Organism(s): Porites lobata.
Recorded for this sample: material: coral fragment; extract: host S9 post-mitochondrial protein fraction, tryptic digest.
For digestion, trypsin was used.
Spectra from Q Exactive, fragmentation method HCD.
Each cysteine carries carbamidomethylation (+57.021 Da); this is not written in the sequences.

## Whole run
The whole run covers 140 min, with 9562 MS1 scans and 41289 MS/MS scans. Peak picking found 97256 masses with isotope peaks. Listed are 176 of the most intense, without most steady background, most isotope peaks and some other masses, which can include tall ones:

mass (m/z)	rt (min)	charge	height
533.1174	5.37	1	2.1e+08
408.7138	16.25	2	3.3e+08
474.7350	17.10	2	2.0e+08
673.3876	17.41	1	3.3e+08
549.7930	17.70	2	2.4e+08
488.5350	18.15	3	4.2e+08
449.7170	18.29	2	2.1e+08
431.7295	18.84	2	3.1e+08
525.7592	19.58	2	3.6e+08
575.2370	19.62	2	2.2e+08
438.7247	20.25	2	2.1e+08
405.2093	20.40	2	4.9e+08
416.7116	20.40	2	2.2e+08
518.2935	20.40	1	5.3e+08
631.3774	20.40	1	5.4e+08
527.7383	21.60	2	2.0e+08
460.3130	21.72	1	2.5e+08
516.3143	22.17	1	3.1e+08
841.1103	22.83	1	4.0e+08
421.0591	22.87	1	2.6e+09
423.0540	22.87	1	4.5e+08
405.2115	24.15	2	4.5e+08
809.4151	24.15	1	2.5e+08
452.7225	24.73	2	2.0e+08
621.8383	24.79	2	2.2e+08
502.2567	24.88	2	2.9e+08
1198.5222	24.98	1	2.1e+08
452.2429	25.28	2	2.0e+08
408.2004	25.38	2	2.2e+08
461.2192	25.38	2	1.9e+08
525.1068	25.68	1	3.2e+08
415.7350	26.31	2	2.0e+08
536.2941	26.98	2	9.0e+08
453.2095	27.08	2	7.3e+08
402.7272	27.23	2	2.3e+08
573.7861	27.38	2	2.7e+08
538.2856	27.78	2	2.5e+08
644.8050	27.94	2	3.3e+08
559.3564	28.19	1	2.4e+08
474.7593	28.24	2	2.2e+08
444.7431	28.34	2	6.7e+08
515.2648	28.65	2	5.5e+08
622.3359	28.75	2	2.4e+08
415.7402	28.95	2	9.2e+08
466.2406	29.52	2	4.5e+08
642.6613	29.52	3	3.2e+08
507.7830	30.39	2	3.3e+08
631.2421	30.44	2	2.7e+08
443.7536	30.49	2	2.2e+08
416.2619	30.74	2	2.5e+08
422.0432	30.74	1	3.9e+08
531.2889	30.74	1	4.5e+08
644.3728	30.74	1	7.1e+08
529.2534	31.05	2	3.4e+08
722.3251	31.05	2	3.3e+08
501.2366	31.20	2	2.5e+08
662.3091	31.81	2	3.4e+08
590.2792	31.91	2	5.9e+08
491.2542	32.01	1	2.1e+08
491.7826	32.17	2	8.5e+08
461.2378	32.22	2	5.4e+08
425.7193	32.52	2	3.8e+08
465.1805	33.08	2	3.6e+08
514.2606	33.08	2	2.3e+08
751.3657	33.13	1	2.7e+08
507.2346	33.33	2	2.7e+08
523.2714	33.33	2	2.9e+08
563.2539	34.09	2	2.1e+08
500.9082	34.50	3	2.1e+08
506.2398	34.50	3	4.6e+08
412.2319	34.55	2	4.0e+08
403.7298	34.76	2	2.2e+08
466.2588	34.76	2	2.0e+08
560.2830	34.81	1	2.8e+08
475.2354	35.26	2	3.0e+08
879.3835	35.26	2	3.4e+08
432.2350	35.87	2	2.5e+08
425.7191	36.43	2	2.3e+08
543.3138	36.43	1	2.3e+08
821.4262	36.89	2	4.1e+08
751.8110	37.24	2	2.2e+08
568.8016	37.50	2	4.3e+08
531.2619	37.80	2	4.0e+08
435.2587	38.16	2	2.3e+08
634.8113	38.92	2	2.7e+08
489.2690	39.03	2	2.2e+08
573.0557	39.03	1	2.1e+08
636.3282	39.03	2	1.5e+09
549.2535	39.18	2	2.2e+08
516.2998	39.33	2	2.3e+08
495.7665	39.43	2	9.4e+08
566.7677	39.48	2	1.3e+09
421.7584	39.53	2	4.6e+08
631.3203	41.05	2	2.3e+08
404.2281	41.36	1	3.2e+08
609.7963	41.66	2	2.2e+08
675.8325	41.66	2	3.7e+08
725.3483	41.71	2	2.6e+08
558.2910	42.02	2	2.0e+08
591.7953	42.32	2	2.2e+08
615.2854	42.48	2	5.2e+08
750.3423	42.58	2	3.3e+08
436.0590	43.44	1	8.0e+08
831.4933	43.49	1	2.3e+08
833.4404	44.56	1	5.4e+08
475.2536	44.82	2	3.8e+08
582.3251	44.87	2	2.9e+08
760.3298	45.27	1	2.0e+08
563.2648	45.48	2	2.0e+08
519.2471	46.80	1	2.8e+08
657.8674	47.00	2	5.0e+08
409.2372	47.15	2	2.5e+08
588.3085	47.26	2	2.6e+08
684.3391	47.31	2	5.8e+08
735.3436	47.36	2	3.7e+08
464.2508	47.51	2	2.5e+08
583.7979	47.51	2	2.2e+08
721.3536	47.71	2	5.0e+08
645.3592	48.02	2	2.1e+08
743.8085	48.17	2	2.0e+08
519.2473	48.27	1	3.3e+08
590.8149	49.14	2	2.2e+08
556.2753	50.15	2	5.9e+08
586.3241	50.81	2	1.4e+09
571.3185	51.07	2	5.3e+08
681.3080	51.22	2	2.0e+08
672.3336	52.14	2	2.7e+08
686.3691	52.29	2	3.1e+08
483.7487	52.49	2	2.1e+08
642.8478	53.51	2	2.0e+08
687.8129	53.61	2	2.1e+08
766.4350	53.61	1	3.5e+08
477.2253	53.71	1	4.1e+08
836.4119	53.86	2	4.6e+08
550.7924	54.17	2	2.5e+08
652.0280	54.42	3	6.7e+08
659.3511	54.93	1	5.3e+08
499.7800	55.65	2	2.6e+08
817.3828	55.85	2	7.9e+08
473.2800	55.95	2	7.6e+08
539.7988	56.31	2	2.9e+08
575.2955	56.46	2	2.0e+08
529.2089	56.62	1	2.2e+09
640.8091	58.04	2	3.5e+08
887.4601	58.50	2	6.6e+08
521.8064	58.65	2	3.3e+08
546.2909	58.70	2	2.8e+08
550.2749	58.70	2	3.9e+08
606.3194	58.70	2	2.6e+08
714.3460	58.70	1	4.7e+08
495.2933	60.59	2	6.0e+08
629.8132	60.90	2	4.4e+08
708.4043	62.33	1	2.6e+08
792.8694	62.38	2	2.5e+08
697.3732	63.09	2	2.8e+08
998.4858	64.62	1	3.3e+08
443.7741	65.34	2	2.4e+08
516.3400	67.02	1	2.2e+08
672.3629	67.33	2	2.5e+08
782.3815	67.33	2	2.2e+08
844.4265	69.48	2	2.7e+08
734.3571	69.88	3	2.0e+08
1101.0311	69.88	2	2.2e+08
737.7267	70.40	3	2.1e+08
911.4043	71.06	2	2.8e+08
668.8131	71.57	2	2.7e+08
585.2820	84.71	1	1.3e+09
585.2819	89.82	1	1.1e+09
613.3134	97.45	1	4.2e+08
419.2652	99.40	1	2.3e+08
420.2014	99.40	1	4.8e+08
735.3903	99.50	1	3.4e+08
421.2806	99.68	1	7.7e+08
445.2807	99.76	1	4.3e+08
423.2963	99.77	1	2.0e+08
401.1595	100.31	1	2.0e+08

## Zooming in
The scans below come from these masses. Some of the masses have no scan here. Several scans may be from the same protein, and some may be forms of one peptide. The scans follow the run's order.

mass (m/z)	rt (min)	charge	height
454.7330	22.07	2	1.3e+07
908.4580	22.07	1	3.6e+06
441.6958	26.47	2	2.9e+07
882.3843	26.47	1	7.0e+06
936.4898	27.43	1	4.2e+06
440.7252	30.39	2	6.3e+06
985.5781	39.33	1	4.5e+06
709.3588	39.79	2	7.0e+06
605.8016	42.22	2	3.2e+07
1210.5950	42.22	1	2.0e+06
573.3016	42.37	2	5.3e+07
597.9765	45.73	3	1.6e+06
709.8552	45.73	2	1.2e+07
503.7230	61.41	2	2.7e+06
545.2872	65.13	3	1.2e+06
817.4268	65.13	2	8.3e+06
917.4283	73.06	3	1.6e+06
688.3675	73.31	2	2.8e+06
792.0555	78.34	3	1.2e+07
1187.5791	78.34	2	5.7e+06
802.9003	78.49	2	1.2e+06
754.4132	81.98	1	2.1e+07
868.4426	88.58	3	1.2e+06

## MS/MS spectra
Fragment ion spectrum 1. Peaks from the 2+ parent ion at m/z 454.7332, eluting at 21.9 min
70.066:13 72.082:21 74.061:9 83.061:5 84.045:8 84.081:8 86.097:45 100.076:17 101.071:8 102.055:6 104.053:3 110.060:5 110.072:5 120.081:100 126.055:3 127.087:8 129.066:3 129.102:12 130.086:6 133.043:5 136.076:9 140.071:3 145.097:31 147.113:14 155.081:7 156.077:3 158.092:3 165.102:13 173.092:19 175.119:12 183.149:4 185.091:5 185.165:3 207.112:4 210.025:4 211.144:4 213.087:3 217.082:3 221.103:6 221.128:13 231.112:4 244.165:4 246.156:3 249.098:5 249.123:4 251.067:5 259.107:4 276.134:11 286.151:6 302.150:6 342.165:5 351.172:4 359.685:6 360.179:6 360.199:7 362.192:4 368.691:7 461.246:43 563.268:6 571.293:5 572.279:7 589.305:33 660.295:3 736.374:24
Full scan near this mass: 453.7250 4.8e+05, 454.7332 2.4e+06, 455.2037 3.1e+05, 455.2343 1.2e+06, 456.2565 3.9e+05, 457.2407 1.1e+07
Sequences that fit:
* ATFQTNAR 99%
Peak labels:
m/z 74.061: imm(T)
m/z 84.045: imm(Q-NH3)
m/z 101.071: imm(Q)
m/z 120.081: imm(F)
m/z 145.097: a2
m/z 155.081: b2-H2O
m/z 158.092: y1-NH3
m/z 173.092: b2
m/z 175.119: y1
m/z 221.128: internal TF-CO
m/z 231.112: internal TF-H2O
m/z 246.156: y2
m/z 249.123: internal TF
m/z 276.134: internal FQ
m/z 286.151: y5-H2O²⁺
m/z 302.150: b3-H2O
m/z 359.685: y6-H2O²⁺
m/z 360.179: y6-NH3²⁺
m/z 360.199: y3
m/z 368.691: y6²⁺
m/z 461.246: y4
m/z 571.293: y5-H2O
m/z 572.279: y5-NH3
m/z 589.305: y5
m/z 736.374: y6

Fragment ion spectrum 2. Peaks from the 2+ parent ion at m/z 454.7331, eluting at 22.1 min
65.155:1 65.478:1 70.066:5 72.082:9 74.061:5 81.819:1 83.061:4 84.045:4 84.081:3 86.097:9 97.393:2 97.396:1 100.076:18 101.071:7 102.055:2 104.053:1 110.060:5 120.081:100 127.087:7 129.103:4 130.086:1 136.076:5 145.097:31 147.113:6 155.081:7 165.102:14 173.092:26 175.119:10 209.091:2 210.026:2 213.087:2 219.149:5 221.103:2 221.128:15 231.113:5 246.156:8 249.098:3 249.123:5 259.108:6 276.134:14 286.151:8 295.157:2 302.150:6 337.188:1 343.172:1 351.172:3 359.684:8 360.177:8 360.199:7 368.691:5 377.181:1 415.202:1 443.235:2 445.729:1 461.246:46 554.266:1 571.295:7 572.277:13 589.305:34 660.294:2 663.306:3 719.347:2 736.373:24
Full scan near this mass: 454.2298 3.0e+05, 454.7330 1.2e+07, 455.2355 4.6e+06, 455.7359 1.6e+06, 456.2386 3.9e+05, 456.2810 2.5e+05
Same precursor as scan 1 and at about the same time. The peaks in common include scan 1's b2, y1, y2, y3, y4, y5, y6 and y6²⁺.
Sequences that fit:
* ATFQTNAR 99%
Peak labels:
m/z 74.061: imm(T)
m/z 84.045: imm(Q-NH3)
m/z 101.071: imm(Q)
m/z 120.081: imm(F)
m/z 145.097: a2
m/z 155.081: b2-H2O
m/z 173.092: b2
m/z 175.119: y1
m/z 221.128: internal TF-CO
m/z 231.113: internal TF-H2O
m/z 246.156: y2
m/z 249.123: internal TF
m/z 276.134: internal FQ
m/z 286.151: y5-H2O²⁺
m/z 295.157: y5²⁺
m/z 302.150: b3-H2O
m/z 343.172: y3-NH3
m/z 359.684: y6-H2O²⁺
m/z 360.177: y6-NH3²⁺
m/z 360.199: y3
m/z 368.691: y6²⁺
m/z 377.181: internal TFQ
m/z 443.235: y4-H2O
m/z 445.729: prec-H2O²⁺
m/z 461.246: y4
m/z 571.295: y5-H2O
m/z 572.277: y5-NH3
m/z 589.305: y5
m/z 663.306: b6
m/z 719.347: y6-NH3
m/z 736.373: y6

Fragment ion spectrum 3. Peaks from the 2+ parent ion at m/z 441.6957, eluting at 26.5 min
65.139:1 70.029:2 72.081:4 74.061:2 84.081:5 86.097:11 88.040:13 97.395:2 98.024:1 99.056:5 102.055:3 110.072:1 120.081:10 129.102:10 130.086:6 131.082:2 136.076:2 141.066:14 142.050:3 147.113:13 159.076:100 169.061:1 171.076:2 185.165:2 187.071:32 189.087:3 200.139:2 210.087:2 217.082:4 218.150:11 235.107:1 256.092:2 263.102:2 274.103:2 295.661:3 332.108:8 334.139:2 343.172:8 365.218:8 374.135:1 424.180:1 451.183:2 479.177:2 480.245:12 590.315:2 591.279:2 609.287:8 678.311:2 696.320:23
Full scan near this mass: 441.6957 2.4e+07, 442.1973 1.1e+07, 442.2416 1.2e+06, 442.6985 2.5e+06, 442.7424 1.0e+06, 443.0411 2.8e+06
Sequences that fit:
* DASEDFAK 98%
Peak labels:
m/z 84.081: imm(K-NH3)
m/z 88.040: a1
m/z 102.055: imm(E)
m/z 120.081: imm(F)
m/z 129.102: y1-H2O
m/z 130.086: y1-NH3
m/z 147.113: y1
m/z 159.076: a2
m/z 169.061: b2-H2O
m/z 187.071: b2
m/z 189.087: internal SE-CO
m/z 200.139: y2-H2O
m/z 217.082: internal SE
m/z 218.150: y2
m/z 235.107: internal DF-CO
m/z 256.092: b3-H2O
m/z 263.102: internal DF
m/z 274.103: b3
m/z 332.108: internal SED
m/z 334.139: internal DFA
m/z 365.218: y3
m/z 479.177: internal SEDF
m/z 480.245: y4
m/z 591.279: y5-H2O
m/z 609.287: y5
m/z 678.311: y6-H2O
m/z 696.320: y6

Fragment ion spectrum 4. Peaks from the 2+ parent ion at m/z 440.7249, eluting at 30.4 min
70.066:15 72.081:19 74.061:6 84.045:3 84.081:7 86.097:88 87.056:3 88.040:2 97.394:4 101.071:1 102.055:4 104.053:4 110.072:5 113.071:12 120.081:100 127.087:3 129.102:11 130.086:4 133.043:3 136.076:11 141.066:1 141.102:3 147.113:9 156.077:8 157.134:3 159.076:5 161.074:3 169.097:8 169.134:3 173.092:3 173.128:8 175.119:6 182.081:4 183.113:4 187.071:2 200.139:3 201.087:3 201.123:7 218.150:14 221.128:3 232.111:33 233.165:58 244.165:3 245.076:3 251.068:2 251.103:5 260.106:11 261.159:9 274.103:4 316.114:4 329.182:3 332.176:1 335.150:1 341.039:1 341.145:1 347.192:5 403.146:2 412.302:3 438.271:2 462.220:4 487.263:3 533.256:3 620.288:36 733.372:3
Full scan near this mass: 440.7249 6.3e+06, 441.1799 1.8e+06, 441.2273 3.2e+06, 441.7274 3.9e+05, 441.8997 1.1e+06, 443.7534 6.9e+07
Sequences that fit:
* FLSADEAK 99%
Peak labels:
m/z 84.045: imm(E-H2O)
m/z 84.081: imm(K-NH3)
m/z 86.097: imm(L/I)
m/z 88.040: imm(D)
m/z 102.055: imm(E)
m/z 120.081: imm(F)
m/z 129.102: y1-H2O
m/z 130.086: y1-NH3
m/z 141.066: internal SA-H2O
m/z 147.113: y1
m/z 159.076: internal SA
m/z 173.092: internal EA-CO
m/z 187.071: internal AD
m/z 200.139: y2-H2O
m/z 201.087: internal EA
m/z 201.123: y2-NH3
m/z 218.150: y2
m/z 233.165: a2
m/z 245.076: internal DE
m/z 261.159: b2
m/z 274.103: internal SAD
m/z 316.114: internal ADE
m/z 329.182: y3-H2O
m/z 347.192: y3
m/z 403.146: internal SADE
m/z 462.220: y4
m/z 533.256: y5
m/z 620.288: y6
m/z 733.372: y7

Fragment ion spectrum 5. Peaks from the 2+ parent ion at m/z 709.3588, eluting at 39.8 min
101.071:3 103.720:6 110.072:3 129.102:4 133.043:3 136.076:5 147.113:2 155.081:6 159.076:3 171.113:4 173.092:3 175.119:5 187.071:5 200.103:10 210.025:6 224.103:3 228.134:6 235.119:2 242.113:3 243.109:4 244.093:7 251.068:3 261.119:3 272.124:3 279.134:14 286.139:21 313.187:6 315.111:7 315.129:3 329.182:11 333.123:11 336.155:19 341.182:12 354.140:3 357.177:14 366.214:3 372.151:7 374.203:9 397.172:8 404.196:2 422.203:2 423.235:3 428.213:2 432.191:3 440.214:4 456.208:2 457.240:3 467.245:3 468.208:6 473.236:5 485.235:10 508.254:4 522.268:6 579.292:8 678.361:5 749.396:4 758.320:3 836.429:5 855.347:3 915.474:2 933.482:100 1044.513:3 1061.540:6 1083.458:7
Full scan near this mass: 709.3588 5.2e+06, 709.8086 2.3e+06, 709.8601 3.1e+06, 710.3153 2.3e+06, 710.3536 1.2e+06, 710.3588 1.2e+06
Sequences that fit:
* LGDAQPSAVATTMR 99%
Peak labels:
m/z 101.071: imm(Q)
m/z 155.081: internal AT-H2O
m/z 159.076: internal SA
m/z 171.113: b2
m/z 173.092: internal AT
m/z 175.119: y1
m/z 187.071: internal DA
m/z 200.103: internal AQ
m/z 244.093: internal GDA
m/z 286.139: b3
m/z 315.129: internal DAQ
m/z 329.182: a4
m/z 357.177: b4
m/z 372.151: internal GDAQ
m/z 457.240: a5
m/z 467.245: y9²⁺
m/z 468.208: b5-NH3
m/z 485.235: b5
m/z 508.254: y4
m/z 522.268: y10-H2O²⁺
m/z 579.292: y5
m/z 678.361: y6
m/z 749.396: y7
m/z 836.429: y8
m/z 915.474: y9-H2O
m/z 933.482: y9
m/z 1044.513: y10-NH3
m/z 1061.540: y10

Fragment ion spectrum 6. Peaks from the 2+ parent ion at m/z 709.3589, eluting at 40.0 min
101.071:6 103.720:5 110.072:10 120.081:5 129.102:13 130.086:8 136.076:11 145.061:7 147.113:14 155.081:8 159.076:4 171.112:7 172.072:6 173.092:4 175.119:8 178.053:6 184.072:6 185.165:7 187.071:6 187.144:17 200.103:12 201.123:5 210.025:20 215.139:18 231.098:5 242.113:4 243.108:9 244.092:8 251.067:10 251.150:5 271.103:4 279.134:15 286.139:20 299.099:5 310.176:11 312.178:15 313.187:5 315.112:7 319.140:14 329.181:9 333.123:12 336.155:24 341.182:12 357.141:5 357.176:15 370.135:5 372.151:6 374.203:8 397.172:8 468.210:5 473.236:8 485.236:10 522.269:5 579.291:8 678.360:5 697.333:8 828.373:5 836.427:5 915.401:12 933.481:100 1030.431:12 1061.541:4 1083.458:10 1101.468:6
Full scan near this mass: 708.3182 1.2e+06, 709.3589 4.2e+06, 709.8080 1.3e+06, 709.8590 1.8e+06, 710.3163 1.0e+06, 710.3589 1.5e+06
The same precursor as scan 5 and at about the same time. Recurring here: that scan's b4, b5, y1, y5, y6, y8, y9 and y10.
Sequences that fit:
* LGDAQPSAVATTMR 99%
Peak labels:
m/z 101.071: imm(Q)
m/z 171.112: b2
m/z 175.119: y1
m/z 244.092: internal GDA
m/z 286.139: b3
m/z 329.181: a4
m/z 357.176: b4
m/z 372.151: internal GDAQ
m/z 468.210: b5-NH3
m/z 485.236: b5
m/z 522.269: y10-H2O²⁺
m/z 579.291: y5
m/z 678.360: y6
m/z 836.427: y8
m/z 933.481: y9
m/z 1061.541: y10

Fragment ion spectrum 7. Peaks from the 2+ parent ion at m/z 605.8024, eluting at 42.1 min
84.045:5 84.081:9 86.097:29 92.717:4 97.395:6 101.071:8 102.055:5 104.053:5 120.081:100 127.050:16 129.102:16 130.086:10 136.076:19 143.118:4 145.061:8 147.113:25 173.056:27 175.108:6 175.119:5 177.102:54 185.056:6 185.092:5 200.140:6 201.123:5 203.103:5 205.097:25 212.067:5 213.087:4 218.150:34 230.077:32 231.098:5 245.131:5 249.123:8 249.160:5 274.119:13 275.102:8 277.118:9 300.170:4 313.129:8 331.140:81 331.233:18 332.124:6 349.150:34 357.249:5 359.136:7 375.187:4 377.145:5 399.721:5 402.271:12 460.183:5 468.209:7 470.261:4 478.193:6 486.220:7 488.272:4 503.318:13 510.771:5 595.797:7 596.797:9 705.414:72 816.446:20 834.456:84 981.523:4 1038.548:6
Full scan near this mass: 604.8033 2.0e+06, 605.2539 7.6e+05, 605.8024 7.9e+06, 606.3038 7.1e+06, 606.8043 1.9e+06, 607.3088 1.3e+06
Sequences that fit:
* GDGFETTTALAK 99%
Peak labels:
m/z 84.045: imm(E-H2O)
m/z 84.081: imm(K-NH3)
m/z 86.097: imm(L/I)
m/z 102.055: imm(E)
m/z 120.081: imm(F)
m/z 129.102: y1-H2O
m/z 130.086: y1-NH3
m/z 145.061: a2
m/z 147.113: y1
m/z 173.056: b2
m/z 175.108: internal TT-CO
m/z 177.102: internal GF-CO
m/z 185.092: internal TT-H2O
m/z 200.140: y2-H2O
m/z 201.123: y2-NH3
m/z 203.103: internal TT
m/z 205.097: internal GF
m/z 212.067: b3-H2O
m/z 213.087: internal ET-H2O
m/z 218.150: y2
m/z 230.077: b3
m/z 231.098: internal ET
m/z 249.123: internal FE-CO
m/z 277.118: internal FE
m/z 331.233: y3
m/z 349.150: a4
m/z 359.136: b4-H2O
m/z 375.187: internal TTTA
m/z 377.145: b4
m/z 402.271: y4
m/z 503.318: y5
m/z 510.771: y10-H2O²⁺
m/z 596.797: prec-H2O²⁺
m/z 705.414: y7
m/z 816.446: y8-H2O
m/z 834.456: y8
m/z 981.523: y9
m/z 1038.548: y10

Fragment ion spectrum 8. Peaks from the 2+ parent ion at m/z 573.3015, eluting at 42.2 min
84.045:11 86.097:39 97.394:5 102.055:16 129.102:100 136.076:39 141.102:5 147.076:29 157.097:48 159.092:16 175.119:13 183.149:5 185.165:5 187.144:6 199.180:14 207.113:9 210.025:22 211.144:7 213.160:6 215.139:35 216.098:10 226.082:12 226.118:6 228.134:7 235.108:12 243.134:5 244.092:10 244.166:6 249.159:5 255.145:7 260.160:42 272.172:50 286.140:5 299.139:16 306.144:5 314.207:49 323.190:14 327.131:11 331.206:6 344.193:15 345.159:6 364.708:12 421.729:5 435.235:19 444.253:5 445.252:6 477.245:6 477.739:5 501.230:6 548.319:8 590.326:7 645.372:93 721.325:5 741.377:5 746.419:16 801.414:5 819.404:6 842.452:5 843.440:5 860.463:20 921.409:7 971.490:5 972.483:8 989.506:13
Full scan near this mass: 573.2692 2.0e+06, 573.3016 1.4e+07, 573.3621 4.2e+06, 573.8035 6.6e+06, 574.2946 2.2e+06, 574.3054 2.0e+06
Sequences that fit:
* GVENTPLYPR 99%
Peak labels:
m/z 84.045: imm(E-H2O)
m/z 86.097: imm(L/I)
m/z 102.055: imm(E)
m/z 129.102: a2
m/z 136.076: imm(Y)
m/z 157.097: b2
m/z 175.119: y1
m/z 183.149: internal PL-CO
m/z 211.144: internal PL
m/z 216.098: internal NT
m/z 226.082: internal EN-H2O
m/z 244.092: internal EN
m/z 255.145: y2-NH3
m/z 272.172: y2
m/z 286.140: b3
m/z 323.190: y5²⁺
m/z 364.708: y6-H2O²⁺
m/z 421.729: y7-H2O²⁺
m/z 435.235: y3
m/z 501.230: b5
m/z 548.319: y4
m/z 645.372: y5
m/z 746.419: y6
m/z 842.452: y7-H2O
m/z 843.440: y7-NH3
m/z 860.463: y7
m/z 971.490: b9
m/z 972.483: y8-NH3
m/z 989.506: y8

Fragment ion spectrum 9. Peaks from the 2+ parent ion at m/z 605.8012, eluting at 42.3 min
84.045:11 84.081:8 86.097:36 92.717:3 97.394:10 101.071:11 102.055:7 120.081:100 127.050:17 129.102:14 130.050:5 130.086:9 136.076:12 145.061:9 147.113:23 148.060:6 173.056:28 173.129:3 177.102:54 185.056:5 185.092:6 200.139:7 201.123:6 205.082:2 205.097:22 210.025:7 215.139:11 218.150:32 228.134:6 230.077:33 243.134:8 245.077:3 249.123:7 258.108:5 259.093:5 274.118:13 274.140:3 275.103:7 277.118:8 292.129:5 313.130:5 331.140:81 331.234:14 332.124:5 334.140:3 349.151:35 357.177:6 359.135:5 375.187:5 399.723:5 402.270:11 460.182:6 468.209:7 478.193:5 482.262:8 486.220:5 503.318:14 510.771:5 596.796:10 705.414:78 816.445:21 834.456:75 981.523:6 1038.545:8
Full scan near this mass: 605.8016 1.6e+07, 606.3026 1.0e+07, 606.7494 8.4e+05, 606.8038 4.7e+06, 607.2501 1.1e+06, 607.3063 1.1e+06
Same precursor as scan 7 and at about the same time. Shared peaks include scan 7's y2, y3, y4, y5, y7, y8, y9 and y10.
Sequences that fit:
* GDGFETTTALAK 99%
Peak labels:
m/z 84.045: imm(E-H2O)
m/z 84.081: imm(K-NH3)
m/z 86.097: imm(L/I)
m/z 102.055: imm(E)
m/z 120.081: imm(F)
m/z 129.102: y1-H2O
m/z 130.086: y1-NH3
m/z 145.061: a2
m/z 147.113: y1
m/z 173.056: b2
m/z 177.102: internal GF-CO
m/z 200.139: y2-H2O
m/z 201.123: y2-NH3
m/z 205.097: internal GF
m/z 218.150: y2
m/z 230.077: b3
m/z 249.123: internal FE-CO
m/z 274.140: internal TTA
m/z 277.118: internal FE
m/z 331.234: y3
m/z 334.140: internal GFE
m/z 359.135: b4-H2O
m/z 375.187: internal TTTA
m/z 402.270: y4
m/z 482.262: y9-H2O²⁺
m/z 503.318: y5
m/z 510.771: y10-H2O²⁺
m/z 596.796: prec-H2O²⁺
m/z 705.414: y7
m/z 816.445: y8-H2O
m/z 834.456: y8
m/z 981.523: y9
m/z 1038.545: y10

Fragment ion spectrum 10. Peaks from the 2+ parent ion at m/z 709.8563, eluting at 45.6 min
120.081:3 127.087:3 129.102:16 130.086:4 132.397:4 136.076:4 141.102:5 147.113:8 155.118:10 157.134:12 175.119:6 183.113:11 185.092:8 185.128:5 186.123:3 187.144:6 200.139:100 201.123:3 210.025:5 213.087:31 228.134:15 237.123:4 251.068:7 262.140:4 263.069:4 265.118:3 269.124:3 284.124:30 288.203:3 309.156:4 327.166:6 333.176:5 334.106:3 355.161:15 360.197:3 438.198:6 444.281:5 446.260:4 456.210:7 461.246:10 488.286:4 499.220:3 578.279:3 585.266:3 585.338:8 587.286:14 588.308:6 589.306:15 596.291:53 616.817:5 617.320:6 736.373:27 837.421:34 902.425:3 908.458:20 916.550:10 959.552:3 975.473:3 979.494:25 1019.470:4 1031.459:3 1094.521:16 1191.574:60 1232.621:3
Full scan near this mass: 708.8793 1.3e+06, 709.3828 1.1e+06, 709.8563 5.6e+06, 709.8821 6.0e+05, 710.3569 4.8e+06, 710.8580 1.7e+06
Relative to scan 1, the neutral mass is about 510.25 Da heavier. Shared peaks include scan 1's y1, y3, y4, y5 and y6.
Sequences that fit:
* NIPDAATFQTNAR 99%
Peak labels:
m/z 120.081: imm(F)
m/z 175.119: y1
m/z 185.092: internal PD-CO
m/z 200.139: a2
m/z 213.087: internal PD
m/z 228.134: b2
m/z 284.124: internal PDA
m/z 355.161: internal PDAA
m/z 360.197: y3
m/z 456.210: internal PDAAT
m/z 461.246: y4
m/z 587.286: y11-H2O²⁺
m/z 589.306: y5
m/z 596.291: y11²⁺
m/z 736.373: y6
m/z 837.421: y7
m/z 908.458: y8
m/z 979.494: y9
m/z 1094.521: y10
m/z 1191.574: y11

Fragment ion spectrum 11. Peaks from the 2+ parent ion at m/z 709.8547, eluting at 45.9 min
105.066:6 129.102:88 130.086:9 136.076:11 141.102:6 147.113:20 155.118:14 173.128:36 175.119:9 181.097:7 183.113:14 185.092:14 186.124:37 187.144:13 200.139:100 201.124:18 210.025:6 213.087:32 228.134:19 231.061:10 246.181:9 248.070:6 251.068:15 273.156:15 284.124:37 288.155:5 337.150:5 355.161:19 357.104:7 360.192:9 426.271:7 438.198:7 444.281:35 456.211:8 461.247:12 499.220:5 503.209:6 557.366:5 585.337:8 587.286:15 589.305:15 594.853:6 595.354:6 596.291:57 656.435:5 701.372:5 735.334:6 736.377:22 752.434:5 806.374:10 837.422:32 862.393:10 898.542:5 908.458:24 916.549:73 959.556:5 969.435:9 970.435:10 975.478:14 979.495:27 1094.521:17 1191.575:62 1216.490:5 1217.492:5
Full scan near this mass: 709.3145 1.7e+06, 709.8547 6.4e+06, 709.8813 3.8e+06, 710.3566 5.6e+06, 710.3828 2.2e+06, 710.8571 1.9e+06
The same precursor as scan 10 and at about the same time. Shared peaks include that scan's y5, y6, y7, y8, y9, y10, y11 and y11²⁺.
Sequences that fit:
* NIPDAATFQTNAR 99%
Peak labels:
m/z 175.119: y1
m/z 200.139: a2
m/z 228.134: b2
m/z 284.124: internal PDA
m/z 355.161: internal PDAA
m/z 456.211: internal PDAAT
m/z 461.247: y4
m/z 587.286: y11-H2O²⁺
m/z 589.305: y5
m/z 596.291: y11²⁺
m/z 736.377: y6
m/z 837.422: y7
m/z 908.458: y8
m/z 979.495: y9
m/z 1094.521: y10
m/z 1191.575: y11
Likely interfering peptide: DDSGKPYVLPTVK (2+, m/z 709.88): y1 147.113, b2 231.061, y2 246.181, y4 444.281, b5 503.209, y5 557.366, y6 656.435, b8 862.393, y8 916.549, b9 975.478

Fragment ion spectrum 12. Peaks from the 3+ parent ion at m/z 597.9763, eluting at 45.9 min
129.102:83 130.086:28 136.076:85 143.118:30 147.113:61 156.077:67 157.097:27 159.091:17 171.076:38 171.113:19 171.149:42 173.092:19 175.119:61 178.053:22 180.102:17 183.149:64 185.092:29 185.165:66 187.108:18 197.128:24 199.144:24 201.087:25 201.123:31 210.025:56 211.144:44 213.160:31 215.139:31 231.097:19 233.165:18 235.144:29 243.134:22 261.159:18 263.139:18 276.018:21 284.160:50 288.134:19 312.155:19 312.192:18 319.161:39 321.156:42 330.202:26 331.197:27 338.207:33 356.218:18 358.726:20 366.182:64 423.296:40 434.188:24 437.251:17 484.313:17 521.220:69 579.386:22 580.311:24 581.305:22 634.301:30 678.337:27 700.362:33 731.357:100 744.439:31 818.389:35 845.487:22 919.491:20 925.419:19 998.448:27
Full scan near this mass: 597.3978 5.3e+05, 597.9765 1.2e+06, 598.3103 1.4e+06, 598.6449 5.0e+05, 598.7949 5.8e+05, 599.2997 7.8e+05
Sequences that fit:
* VLSHPPITESPLSN(deam)GDK 99%
Peak labels:
m/z 129.102: y1-H2O
m/z 130.086: y1-NH3
m/z 147.113: y1
m/z 185.165: a2
m/z 213.160: b2
m/z 312.192: internal PIT
m/z 319.161: y3
m/z 366.182: y7²⁺
m/z 434.188: y4
m/z 437.251: b4
m/z 521.220: y5
m/z 634.301: y6
m/z 678.337: y13²⁺
m/z 731.357: y7
m/z 744.439: b7
m/z 818.389: y8
m/z 845.487: b8

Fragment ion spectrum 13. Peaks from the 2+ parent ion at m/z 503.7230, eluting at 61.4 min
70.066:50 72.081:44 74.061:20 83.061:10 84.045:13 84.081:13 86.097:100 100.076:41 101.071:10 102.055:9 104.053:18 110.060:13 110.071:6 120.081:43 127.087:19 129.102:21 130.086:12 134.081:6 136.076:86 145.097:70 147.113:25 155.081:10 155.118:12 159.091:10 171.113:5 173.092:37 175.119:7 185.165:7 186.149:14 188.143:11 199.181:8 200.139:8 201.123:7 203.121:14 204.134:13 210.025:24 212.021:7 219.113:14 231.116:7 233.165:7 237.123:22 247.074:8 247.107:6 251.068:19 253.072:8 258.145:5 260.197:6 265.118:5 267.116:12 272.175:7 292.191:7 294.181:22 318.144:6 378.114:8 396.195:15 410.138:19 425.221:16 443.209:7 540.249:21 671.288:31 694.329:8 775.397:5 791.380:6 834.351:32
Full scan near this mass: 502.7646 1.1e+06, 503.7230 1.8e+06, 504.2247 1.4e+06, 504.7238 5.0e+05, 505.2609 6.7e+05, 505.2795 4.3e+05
Sequences that fit:
* ATYMDMFK 99%
Peak labels:
m/z 74.061: imm(T)
m/z 84.081: imm(K-NH3)
m/z 104.053: imm(M)
m/z 120.081: imm(F)
m/z 129.102: y1-H2O
m/z 130.086: y1-NH3
m/z 136.076: imm(Y)
m/z 145.097: a2
m/z 147.113: y1
m/z 155.081: b2-H2O
m/z 173.092: b2
m/z 294.181: y2
m/z 318.144: b3-H2O
m/z 378.114: internal MDM
m/z 410.138: internal YMD
m/z 425.221: y3
m/z 540.249: y4
m/z 671.288: y5
m/z 834.351: y6

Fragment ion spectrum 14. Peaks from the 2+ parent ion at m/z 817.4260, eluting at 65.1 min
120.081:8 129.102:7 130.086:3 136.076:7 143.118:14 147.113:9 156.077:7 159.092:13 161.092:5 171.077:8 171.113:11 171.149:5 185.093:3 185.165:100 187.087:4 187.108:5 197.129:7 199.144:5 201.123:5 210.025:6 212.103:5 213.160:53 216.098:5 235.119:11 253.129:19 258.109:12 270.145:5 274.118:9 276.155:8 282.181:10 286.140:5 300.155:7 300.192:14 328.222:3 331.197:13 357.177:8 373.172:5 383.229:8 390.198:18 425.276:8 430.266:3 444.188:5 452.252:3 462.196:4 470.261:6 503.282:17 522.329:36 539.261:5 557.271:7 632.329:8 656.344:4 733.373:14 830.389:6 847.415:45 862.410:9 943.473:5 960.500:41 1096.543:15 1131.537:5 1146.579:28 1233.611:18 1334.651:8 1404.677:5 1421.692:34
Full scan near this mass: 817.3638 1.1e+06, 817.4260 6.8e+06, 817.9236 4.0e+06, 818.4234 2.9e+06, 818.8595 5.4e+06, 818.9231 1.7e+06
Sequences that fit:
* IVSTSWLNTELNEK 99%
Peak labels:
m/z 129.102: y1-H2O
m/z 130.086: y1-NH3
m/z 147.113: y1
m/z 159.092: imm(W)
m/z 185.165: a2
m/z 187.108: internal VS
m/z 213.160: b2
m/z 216.098: internal NT
m/z 274.118: internal SW
m/z 276.155: y2
m/z 282.181: b3-H2O
m/z 300.192: b3
m/z 357.177: internal ELN
m/z 373.172: y3-NH3
m/z 383.229: b4-H2O
m/z 390.198: y3
m/z 462.196: internal STSW
m/z 470.261: b5-H2O
m/z 503.282: y4
m/z 632.329: y5
m/z 656.344: b6-H2O
m/z 733.373: y6
m/z 830.389: y7-NH3
m/z 847.415: y7
m/z 943.473: y8-NH3
m/z 960.500: y8
m/z 1146.579: y9
m/z 1233.611: y10
m/z 1334.651: y11
m/z 1421.692: y12

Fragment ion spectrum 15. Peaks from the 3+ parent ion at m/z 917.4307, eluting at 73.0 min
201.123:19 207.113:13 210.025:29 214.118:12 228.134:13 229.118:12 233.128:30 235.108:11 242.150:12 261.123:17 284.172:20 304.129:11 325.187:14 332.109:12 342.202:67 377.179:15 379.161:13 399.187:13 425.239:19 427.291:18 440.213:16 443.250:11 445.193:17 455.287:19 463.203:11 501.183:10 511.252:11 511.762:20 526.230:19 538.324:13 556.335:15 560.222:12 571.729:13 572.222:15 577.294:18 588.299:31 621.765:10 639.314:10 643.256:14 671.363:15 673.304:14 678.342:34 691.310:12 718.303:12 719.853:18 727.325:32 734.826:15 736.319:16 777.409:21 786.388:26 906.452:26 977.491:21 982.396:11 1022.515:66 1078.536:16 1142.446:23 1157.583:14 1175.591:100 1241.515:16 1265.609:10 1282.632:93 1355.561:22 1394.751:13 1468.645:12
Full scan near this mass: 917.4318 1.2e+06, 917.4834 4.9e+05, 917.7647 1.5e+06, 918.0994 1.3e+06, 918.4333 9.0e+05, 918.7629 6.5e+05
Sequences that fit:
* SFSLDGEPVQDATDLPTAEVTSLSDR 90%
Peak labels:
m/z 207.113: a2
m/z 235.108: b2
m/z 304.129: b3-H2O
m/z 325.187: internal PVQ
m/z 377.179: y3
m/z 399.187: internal PTAE
m/z 440.213: internal PVQD
m/z 511.252: internal PVQDA
m/z 577.294: y5
m/z 588.299: y11²⁺
m/z 678.342: y6
m/z 718.303: b7-H2O
m/z 736.319: b7
m/z 777.409: y7
m/z 906.452: y8
m/z 977.491: y9
m/z 1078.536: y10
m/z 1157.583: y11-H2O
m/z 1175.591: y11

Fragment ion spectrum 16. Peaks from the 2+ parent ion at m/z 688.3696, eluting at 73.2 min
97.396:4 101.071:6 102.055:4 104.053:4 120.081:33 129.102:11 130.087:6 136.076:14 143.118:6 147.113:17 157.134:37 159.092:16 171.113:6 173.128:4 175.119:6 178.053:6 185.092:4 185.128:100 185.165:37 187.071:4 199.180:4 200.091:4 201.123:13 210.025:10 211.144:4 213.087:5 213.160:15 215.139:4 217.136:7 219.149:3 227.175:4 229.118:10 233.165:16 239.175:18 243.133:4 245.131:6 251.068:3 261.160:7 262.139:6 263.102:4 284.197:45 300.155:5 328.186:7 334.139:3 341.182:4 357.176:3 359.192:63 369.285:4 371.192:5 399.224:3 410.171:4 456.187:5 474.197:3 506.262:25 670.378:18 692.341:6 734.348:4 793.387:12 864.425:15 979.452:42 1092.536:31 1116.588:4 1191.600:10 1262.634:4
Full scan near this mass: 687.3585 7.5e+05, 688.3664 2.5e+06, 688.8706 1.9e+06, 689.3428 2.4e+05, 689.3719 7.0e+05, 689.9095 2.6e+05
Sequences that fit:
* LAVIDATWFPDK 99%
Peak labels:
m/z 120.081: imm(F)
m/z 129.102: y1-H2O
m/z 130.087: y1-NH3
m/z 143.118: internal AV-CO
m/z 147.113: y1
m/z 157.134: a2
m/z 159.092: imm(W)
m/z 171.113: internal AV
m/z 185.092: internal PD-CO
m/z 185.128: b2
m/z 185.165: internal VI-CO
m/z 187.071: internal DA
m/z 201.123: internal ID-CO
m/z 213.087: internal PD
m/z 213.160: internal VI
m/z 229.118: internal ID
m/z 262.139: y2
m/z 284.197: b3
m/z 300.155: internal IDA
m/z 328.186: internal VID
m/z 341.182: y3-H2O
m/z 359.192: y3
m/z 399.224: internal AVID
m/z 474.197: internal DATW
m/z 506.262: y4
m/z 692.341: y5
m/z 793.387: y6
m/z 864.425: y7
m/z 979.452: y8
m/z 1092.536: y9
m/z 1191.600: y10
m/z 1262.634: y11

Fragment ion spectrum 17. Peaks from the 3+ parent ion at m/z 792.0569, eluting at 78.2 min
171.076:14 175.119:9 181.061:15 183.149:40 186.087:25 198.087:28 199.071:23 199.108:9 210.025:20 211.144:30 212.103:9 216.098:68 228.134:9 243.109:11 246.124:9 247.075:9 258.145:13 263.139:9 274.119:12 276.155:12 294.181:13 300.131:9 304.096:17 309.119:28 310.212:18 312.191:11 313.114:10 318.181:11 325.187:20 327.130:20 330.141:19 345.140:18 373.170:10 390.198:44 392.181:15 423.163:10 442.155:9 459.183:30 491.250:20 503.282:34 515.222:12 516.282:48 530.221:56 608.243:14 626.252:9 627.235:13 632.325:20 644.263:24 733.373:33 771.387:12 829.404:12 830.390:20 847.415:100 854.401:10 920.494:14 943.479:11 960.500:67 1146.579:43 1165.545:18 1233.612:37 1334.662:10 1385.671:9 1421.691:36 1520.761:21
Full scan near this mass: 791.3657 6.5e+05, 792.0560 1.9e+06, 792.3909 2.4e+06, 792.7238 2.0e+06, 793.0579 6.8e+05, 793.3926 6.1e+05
Against scan 14, this peptide measures about 740.31 Da heavier. Shared peaks include scan 14's y5, y6, y7, y8, y9, y10, y11 and y12.
Sequences that fit:
* (ac)-SSQNANPIVSTSWLNTELNEK 99%
Peak labels:
m/z 183.149: internal PI-CO
m/z 186.087: internal NA
m/z 198.087: internal SQ-H2O
m/z 199.071: b2-H2O
m/z 211.144: internal PI
m/z 212.103: internal NP
m/z 216.098: internal SQ
m/z 228.134: internal LN
m/z 243.109: internal QN
m/z 246.124: internal SW-CO
m/z 258.145: y2-H2O
m/z 274.119: internal SW
m/z 276.155: y2
m/z 300.131: internal NAN
m/z 310.212: internal PIV
m/z 325.187: internal NPI
m/z 327.130: b3-H2O
m/z 330.141: internal SQN
m/z 345.140: b3
m/z 373.170: y3-NH3
m/z 390.198: y3
m/z 442.155: b4-NH3
m/z 459.183: b4
m/z 503.282: y4
m/z 530.221: b5
m/z 626.252: b6-H2O
m/z 627.235: b6-NH3
m/z 632.325: y5
m/z 644.263: b6
m/z 733.373: y6
m/z 829.404: y7-H2O
m/z 830.390: y7-NH3
m/z 847.415: y7
m/z 854.401: b8
m/z 943.479: y8-NH3
m/z 960.500: y8
m/z 1146.579: y9
m/z 1233.612: y10
m/z 1334.662: y11
m/z 1421.691: y12
m/z 1520.761: y13

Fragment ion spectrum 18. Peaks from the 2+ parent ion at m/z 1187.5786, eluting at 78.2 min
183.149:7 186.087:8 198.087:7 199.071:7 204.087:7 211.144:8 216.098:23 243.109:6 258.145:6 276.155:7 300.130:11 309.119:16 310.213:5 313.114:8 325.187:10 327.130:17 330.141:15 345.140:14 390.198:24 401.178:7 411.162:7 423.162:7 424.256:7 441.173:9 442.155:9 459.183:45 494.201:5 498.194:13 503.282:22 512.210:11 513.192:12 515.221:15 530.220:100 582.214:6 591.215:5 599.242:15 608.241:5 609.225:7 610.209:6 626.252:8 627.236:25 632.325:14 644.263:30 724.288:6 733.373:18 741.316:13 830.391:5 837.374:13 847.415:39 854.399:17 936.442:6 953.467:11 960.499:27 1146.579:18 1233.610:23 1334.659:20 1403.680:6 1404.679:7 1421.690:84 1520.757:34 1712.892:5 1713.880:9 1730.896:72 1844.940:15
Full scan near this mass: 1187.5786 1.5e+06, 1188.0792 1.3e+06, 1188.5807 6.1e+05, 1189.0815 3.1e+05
Same neutral mass as scan 17, at another charge and at about the same time. Recurring here: that scan's y6, y7, y8, y9, y10, y11, y12 and y13.
Sequences that fit:
* (ac)-SSQNANPIVSTSWLNTELNEK 99%
Peak labels:
m/z 183.149: internal PI-CO
m/z 186.087: internal NA
m/z 198.087: internal SQ-H2O
m/z 199.071: b2-H2O
m/z 211.144: internal PI
m/z 216.098: internal SQ
m/z 243.109: internal QN
m/z 258.145: y2-H2O
m/z 276.155: y2
m/z 300.130: internal NAN
m/z 310.213: internal PIV
m/z 325.187: internal NPI
m/z 327.130: b3-H2O
m/z 330.141: internal SQN
m/z 345.140: b3
m/z 390.198: y3
m/z 401.178: internal SQNA
m/z 424.256: internal NPIV
m/z 441.173: b4-H2O
m/z 442.155: b4-NH3
m/z 459.183: b4
m/z 503.282: y4
m/z 512.210: b5-H2O
m/z 513.192: b5-NH3
m/z 530.220: b5
m/z 626.252: b6-H2O
m/z 627.236: b6-NH3
m/z 632.325: y5
m/z 644.263: b6
m/z 724.288: b7-NH3
m/z 733.373: y6
m/z 741.316: b7
m/z 830.391: y7-NH3
m/z 837.374: b8-NH3
m/z 847.415: y7
m/z 854.399: b8
m/z 936.442: b9-NH3
m/z 953.467: b9
m/z 960.499: y8
m/z 1146.579: y9
m/z 1233.610: y10
m/z 1334.659: y11
m/z 1403.680: y12-H2O
m/z 1404.679: y12-H2O M+1
m/z 1421.690: y12
m/z 1520.757: y13
m/z 1712.892: y15-H2O
m/z 1713.880: y15-NH3
m/z 1730.896: y15
m/z 1844.940: y16

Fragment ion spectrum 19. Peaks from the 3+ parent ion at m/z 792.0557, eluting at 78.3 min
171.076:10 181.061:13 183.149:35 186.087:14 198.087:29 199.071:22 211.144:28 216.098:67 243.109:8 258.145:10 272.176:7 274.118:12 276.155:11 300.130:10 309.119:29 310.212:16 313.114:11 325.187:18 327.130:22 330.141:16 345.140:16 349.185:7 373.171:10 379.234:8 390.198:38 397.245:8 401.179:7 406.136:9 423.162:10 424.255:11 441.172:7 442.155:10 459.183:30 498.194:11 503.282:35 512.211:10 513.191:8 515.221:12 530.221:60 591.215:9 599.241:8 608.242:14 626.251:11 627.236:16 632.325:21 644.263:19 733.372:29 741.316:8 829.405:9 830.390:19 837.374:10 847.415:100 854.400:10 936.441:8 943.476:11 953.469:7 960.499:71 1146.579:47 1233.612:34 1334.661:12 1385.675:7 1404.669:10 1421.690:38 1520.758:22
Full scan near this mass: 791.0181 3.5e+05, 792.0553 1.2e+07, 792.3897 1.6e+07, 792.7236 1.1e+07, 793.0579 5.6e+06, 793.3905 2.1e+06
Same neutral mass as scan 18, in a different charge state and at about the same time. Shared peaks include scan 18's y6, y7, y8, y9, y10, y11, y12 and y13.
Sequences that fit:
* (ac)-SSQNANPIVSTSWLNTELNEK 99%
Peak labels:
m/z 183.149: internal PI-CO
m/z 186.087: internal NA
m/z 198.087: internal SQ-H2O
m/z 199.071: b2-H2O
m/z 211.144: internal PI
m/z 216.098: internal SQ
m/z 243.109: internal QN
m/z 258.145: y2-H2O
m/z 274.118: internal SW
m/z 276.155: y2
m/z 300.130: internal NAN
m/z 310.212: internal PIV
m/z 325.187: internal NPI
m/z 327.130: b3-H2O
m/z 330.141: internal SQN
m/z 345.140: b3
m/z 373.171: y3-NH3
m/z 390.198: y3
m/z 397.245: internal PIVS
m/z 401.179: internal SQNA
m/z 424.255: internal NPIV
m/z 441.172: b4-H2O
m/z 442.155: b4-NH3
m/z 459.183: b4
m/z 503.282: y4
m/z 512.211: b5-H2O
m/z 513.191: b5-NH3
m/z 530.221: b5
m/z 626.251: b6-H2O
m/z 627.236: b6-NH3
m/z 632.325: y5
m/z 644.263: b6
m/z 733.372: y6
m/z 741.316: b7
m/z 829.405: y7-H2O
m/z 830.390: y7-NH3
m/z 837.374: b8-NH3
m/z 847.415: y7
m/z 854.400: b8
m/z 936.441: b9-NH3
m/z 943.476: y8-NH3
m/z 953.469: b9
m/z 960.499: y8
m/z 1146.579: y9
m/z 1233.612: y10
m/z 1334.661: y11
m/z 1404.669: y12-NH3
m/z 1421.690: y12
m/z 1520.758: y13

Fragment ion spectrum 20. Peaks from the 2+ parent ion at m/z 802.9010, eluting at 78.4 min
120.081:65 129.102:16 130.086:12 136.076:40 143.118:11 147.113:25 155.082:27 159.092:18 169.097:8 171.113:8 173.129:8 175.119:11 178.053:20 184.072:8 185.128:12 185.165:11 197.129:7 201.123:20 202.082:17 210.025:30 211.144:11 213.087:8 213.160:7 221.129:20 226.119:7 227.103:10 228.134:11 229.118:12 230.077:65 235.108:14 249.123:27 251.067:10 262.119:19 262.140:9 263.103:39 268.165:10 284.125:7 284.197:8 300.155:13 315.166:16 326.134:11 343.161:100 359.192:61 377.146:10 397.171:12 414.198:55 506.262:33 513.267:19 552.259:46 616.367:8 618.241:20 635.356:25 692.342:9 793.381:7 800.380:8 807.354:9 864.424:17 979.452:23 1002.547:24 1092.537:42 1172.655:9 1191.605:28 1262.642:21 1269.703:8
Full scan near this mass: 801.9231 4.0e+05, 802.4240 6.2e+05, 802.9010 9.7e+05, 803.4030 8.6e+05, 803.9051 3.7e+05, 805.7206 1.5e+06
Compared with scan 16, this peptide measures about 229.06 Da heavier. Recurring here: that scan's y4, y5, y6, y7, y8, y9, y10 and y11. Shifted by that mass: that scan's b2 to 414.198 (b4 here), b3 to 513.267 (b5 here).
Sequences that fit:
* NDLAVIDATWFPDK 99%
Peak labels:
m/z 120.081: imm(F)
m/z 129.102: y1-H2O
m/z 130.086: y1-NH3
m/z 143.118: internal AV-CO
m/z 147.113: y1
m/z 159.092: imm(W)
m/z 171.113: internal AV
m/z 185.128: internal LA
m/z 185.165: internal VI-CO
m/z 201.123: internal DL-CO
m/z 202.082: a2
m/z 213.087: internal PD
m/z 213.160: internal VI
m/z 229.118: internal DL
m/z 230.077: b2
m/z 262.140: y2
m/z 284.197: internal LAV
m/z 300.155: internal DLA
m/z 315.166: a3
m/z 326.134: b3-NH3
m/z 343.161: b3
m/z 359.192: y3
m/z 397.171: b4-NH3
m/z 414.198: b4
m/z 506.262: y4
m/z 513.267: b5
m/z 692.342: y5
m/z 793.381: y6
m/z 864.424: y7
m/z 979.452: y8
m/z 1092.537: y9
m/z 1191.605: y10
m/z 1262.642: y11

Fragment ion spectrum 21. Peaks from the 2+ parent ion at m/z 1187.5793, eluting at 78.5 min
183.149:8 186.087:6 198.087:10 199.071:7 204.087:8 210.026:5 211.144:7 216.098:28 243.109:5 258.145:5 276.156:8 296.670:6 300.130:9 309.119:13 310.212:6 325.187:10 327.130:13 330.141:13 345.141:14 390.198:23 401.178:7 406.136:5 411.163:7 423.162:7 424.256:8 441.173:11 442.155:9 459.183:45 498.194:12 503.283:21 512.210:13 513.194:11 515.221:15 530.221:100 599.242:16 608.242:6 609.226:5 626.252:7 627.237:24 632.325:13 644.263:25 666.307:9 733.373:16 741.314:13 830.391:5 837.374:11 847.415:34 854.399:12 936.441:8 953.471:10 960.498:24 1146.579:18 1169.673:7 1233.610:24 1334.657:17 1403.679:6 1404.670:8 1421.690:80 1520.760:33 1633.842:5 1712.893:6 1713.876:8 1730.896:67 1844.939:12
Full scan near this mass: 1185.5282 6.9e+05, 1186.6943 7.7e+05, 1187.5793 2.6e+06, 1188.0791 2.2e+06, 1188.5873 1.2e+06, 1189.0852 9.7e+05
The same neutral mass as scan 19, at another charge and at about the same time. Recurring here: that scan's y6, y7, y8, y9, y10, y11, y12 and y13.
Sequences that fit:
* (ac)-SSQNANPIVSTSWLNTELNEK 99%
Peak labels:
m/z 183.149: internal PI-CO
m/z 186.087: internal NA
m/z 198.087: internal SQ-H2O
m/z 199.071: b2-H2O
m/z 211.144: internal PI
m/z 216.098: internal SQ
m/z 243.109: internal QN
m/z 258.145: y2-H2O
m/z 276.156: y2
m/z 300.130: internal NAN
m/z 310.212: internal PIV
m/z 325.187: internal NPI
m/z 327.130: b3-H2O
m/z 330.141: internal SQN
m/z 345.141: b3
m/z 390.198: y3
m/z 401.178: internal SQNA
m/z 424.256: internal NPIV
m/z 441.173: b4-H2O
m/z 442.155: b4-NH3
m/z 459.183: b4
m/z 503.283: y4
m/z 512.210: b5-H2O
m/z 513.194: b5-NH3
m/z 530.221: b5
m/z 626.252: b6-H2O
m/z 627.237: b6-NH3
m/z 632.325: y5
m/z 644.263: b6
m/z 733.373: y6
m/z 741.314: b7
m/z 830.391: y7-NH3
m/z 837.374: b8-NH3
m/z 847.415: y7
m/z 854.399: b8
m/z 936.441: b9-NH3
m/z 953.471: b9
m/z 960.498: y8
m/z 1146.579: y9
m/z 1233.610: y10
m/z 1334.657: y11
m/z 1403.679: y12-H2O
m/z 1404.670: y12-NH3
m/z 1421.690: y12
m/z 1520.760: y13
m/z 1633.842: y14
m/z 1712.893: y15-H2O
m/z 1713.876: y15-NH3
m/z 1730.896: y15
m/z 1844.939: y16

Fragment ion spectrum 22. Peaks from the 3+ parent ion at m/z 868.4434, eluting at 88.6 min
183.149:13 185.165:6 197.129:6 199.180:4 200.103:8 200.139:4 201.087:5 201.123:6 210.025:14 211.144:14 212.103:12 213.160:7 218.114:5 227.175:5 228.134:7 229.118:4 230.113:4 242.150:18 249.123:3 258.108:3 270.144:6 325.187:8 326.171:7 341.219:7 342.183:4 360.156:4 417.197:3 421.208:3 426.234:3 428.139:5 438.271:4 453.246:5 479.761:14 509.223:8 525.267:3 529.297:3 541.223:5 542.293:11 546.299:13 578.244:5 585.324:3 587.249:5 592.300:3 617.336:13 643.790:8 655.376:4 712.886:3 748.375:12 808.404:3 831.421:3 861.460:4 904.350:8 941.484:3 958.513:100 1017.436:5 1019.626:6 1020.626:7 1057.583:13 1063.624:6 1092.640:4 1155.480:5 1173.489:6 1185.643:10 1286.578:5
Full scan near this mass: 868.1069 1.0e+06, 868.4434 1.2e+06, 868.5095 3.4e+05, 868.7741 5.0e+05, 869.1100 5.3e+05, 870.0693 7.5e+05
Sequences that fit:
* TSVEDQDELSSLLQVPLMAGTVNR picked at isotope +1 90%
Peak labels:
m/z 183.149: internal PL-CO
m/z 197.129: internal VP
m/z 199.180: internal LL-CO
m/z 200.139: internal QV-CO
m/z 201.123: internal LS
m/z 211.144: internal PL
m/z 212.103: internal AGT-H2O
m/z 227.175: internal LL
m/z 228.134: internal QV
m/z 229.118: internal VE
m/z 230.113: internal AGT
m/z 242.150: internal LQ
m/z 270.144: b3-H2O
m/z 325.187: internal QVP
m/z 341.219: internal LQV
m/z 342.183: internal PLM
m/z 417.197: b4
m/z 438.271: internal LQVP
m/z 479.761: y9²⁺
m/z 529.297: y10²⁺
m/z 546.299: y5
m/z 617.336: y6
m/z 748.375: y7
m/z 861.460: y8
m/z 904.350: b8
m/z 941.484: y9-NH3
m/z 958.513: y9
m/z 1017.436: b9
m/z 1057.583: y10
m/z 1173.489: b11-H2O
m/z 1185.643: y11
m/z 1286.578: b12-H2O

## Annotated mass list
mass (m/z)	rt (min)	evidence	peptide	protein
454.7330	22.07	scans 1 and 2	ATFQTNAR	Rhodanese domain-containing protein (A0ABN8PK52)
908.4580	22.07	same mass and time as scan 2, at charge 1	ATFQTNAR	Rhodanese domain-containing protein (A0ABN8PK52)
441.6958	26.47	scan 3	DASEDFAK	Rhodanese domain-containing protein (A0ABN8PK52)
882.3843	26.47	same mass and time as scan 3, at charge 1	DASEDFAK	Rhodanese domain-containing protein (A0ABN8PK52)
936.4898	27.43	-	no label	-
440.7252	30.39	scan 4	FLSADEAK	Endopeptidase Clp (A0ABN8MUN1)
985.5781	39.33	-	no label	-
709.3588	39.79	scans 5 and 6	LGDAQPSAVATTMR	EIF6
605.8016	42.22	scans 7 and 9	GDGFETTTALAK	Rhodanese domain-containing protein (A0ABN8PK52)
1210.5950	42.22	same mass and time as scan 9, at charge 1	GDGFETTTALAK	Rhodanese domain-containing protein (A0ABN8PK52)
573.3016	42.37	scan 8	GVENTPLYPR	Rhodanese domain-containing protein (A0ABN8PK52)
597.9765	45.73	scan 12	VLSHPPITESPLSN(deam)GDK	Endopeptidase Clp (A0ABN8MUN1)
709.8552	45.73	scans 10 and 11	NIPDAATFQTNAR	Rhodanese domain-containing protein (A0ABN8PK52)
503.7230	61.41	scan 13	ATYMDMFK	Rhodanese domain-containing protein (A0ABN8PK52)
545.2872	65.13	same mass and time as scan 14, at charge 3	IVSTSWLNTELNEK	Rhodanese domain-containing protein (A0ABN8PK52)
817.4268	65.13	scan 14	IVSTSWLNTELNEK	Rhodanese domain-containing protein (A0ABN8PK52)
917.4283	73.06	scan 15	SFSLDGEPVQDATDLPTAEVTSLSDR	-
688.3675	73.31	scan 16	LAVIDATWFPDK	Rhodanese domain-containing protein (A0ABN8PK52)
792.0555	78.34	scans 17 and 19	(ac)-SSQNANPIVSTSWLNTELNEK	Rhodanese domain-containing protein (A0ABN8PK52)
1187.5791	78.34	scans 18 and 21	(ac)-SSQNANPIVSTSWLNTELNEK	Rhodanese domain-containing protein (A0ABN8PK52)
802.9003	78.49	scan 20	NDLAVIDATWFPDK	Rhodanese domain-containing protein (A0ABN8PK52)
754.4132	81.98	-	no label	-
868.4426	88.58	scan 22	TSVEDQDELSSLLQVPLMAGTVNR picked at isotope +1	EIF6

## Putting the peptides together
- Scans 1, 2, 3, 7, 8, 9, 10, 11, 13, 14, 16, 17, 18, 19, 20 and 21: 10 peptides of Rhodanese domain-containing protein (PLOB_00043910, A0ABN8PK52). These scans cover residues 2-22, 24-45, 51-81 and 130-141 of its 279 residues.
- Scans 4 and 12: 2 peptides of Endopeptidase Clp (PLOB_00030924, A0ABN8MUN1). These scans cover residues 1727-1734 and 1742-1758 of its 1761 residues.
- Scans 5, 6 and 22: 2 peptides of Eukaryotic translation initiation factor 6 (EIF6, A0ABN8NT09). These scans cover residues 165-188 and 224-237 of its 252 residues.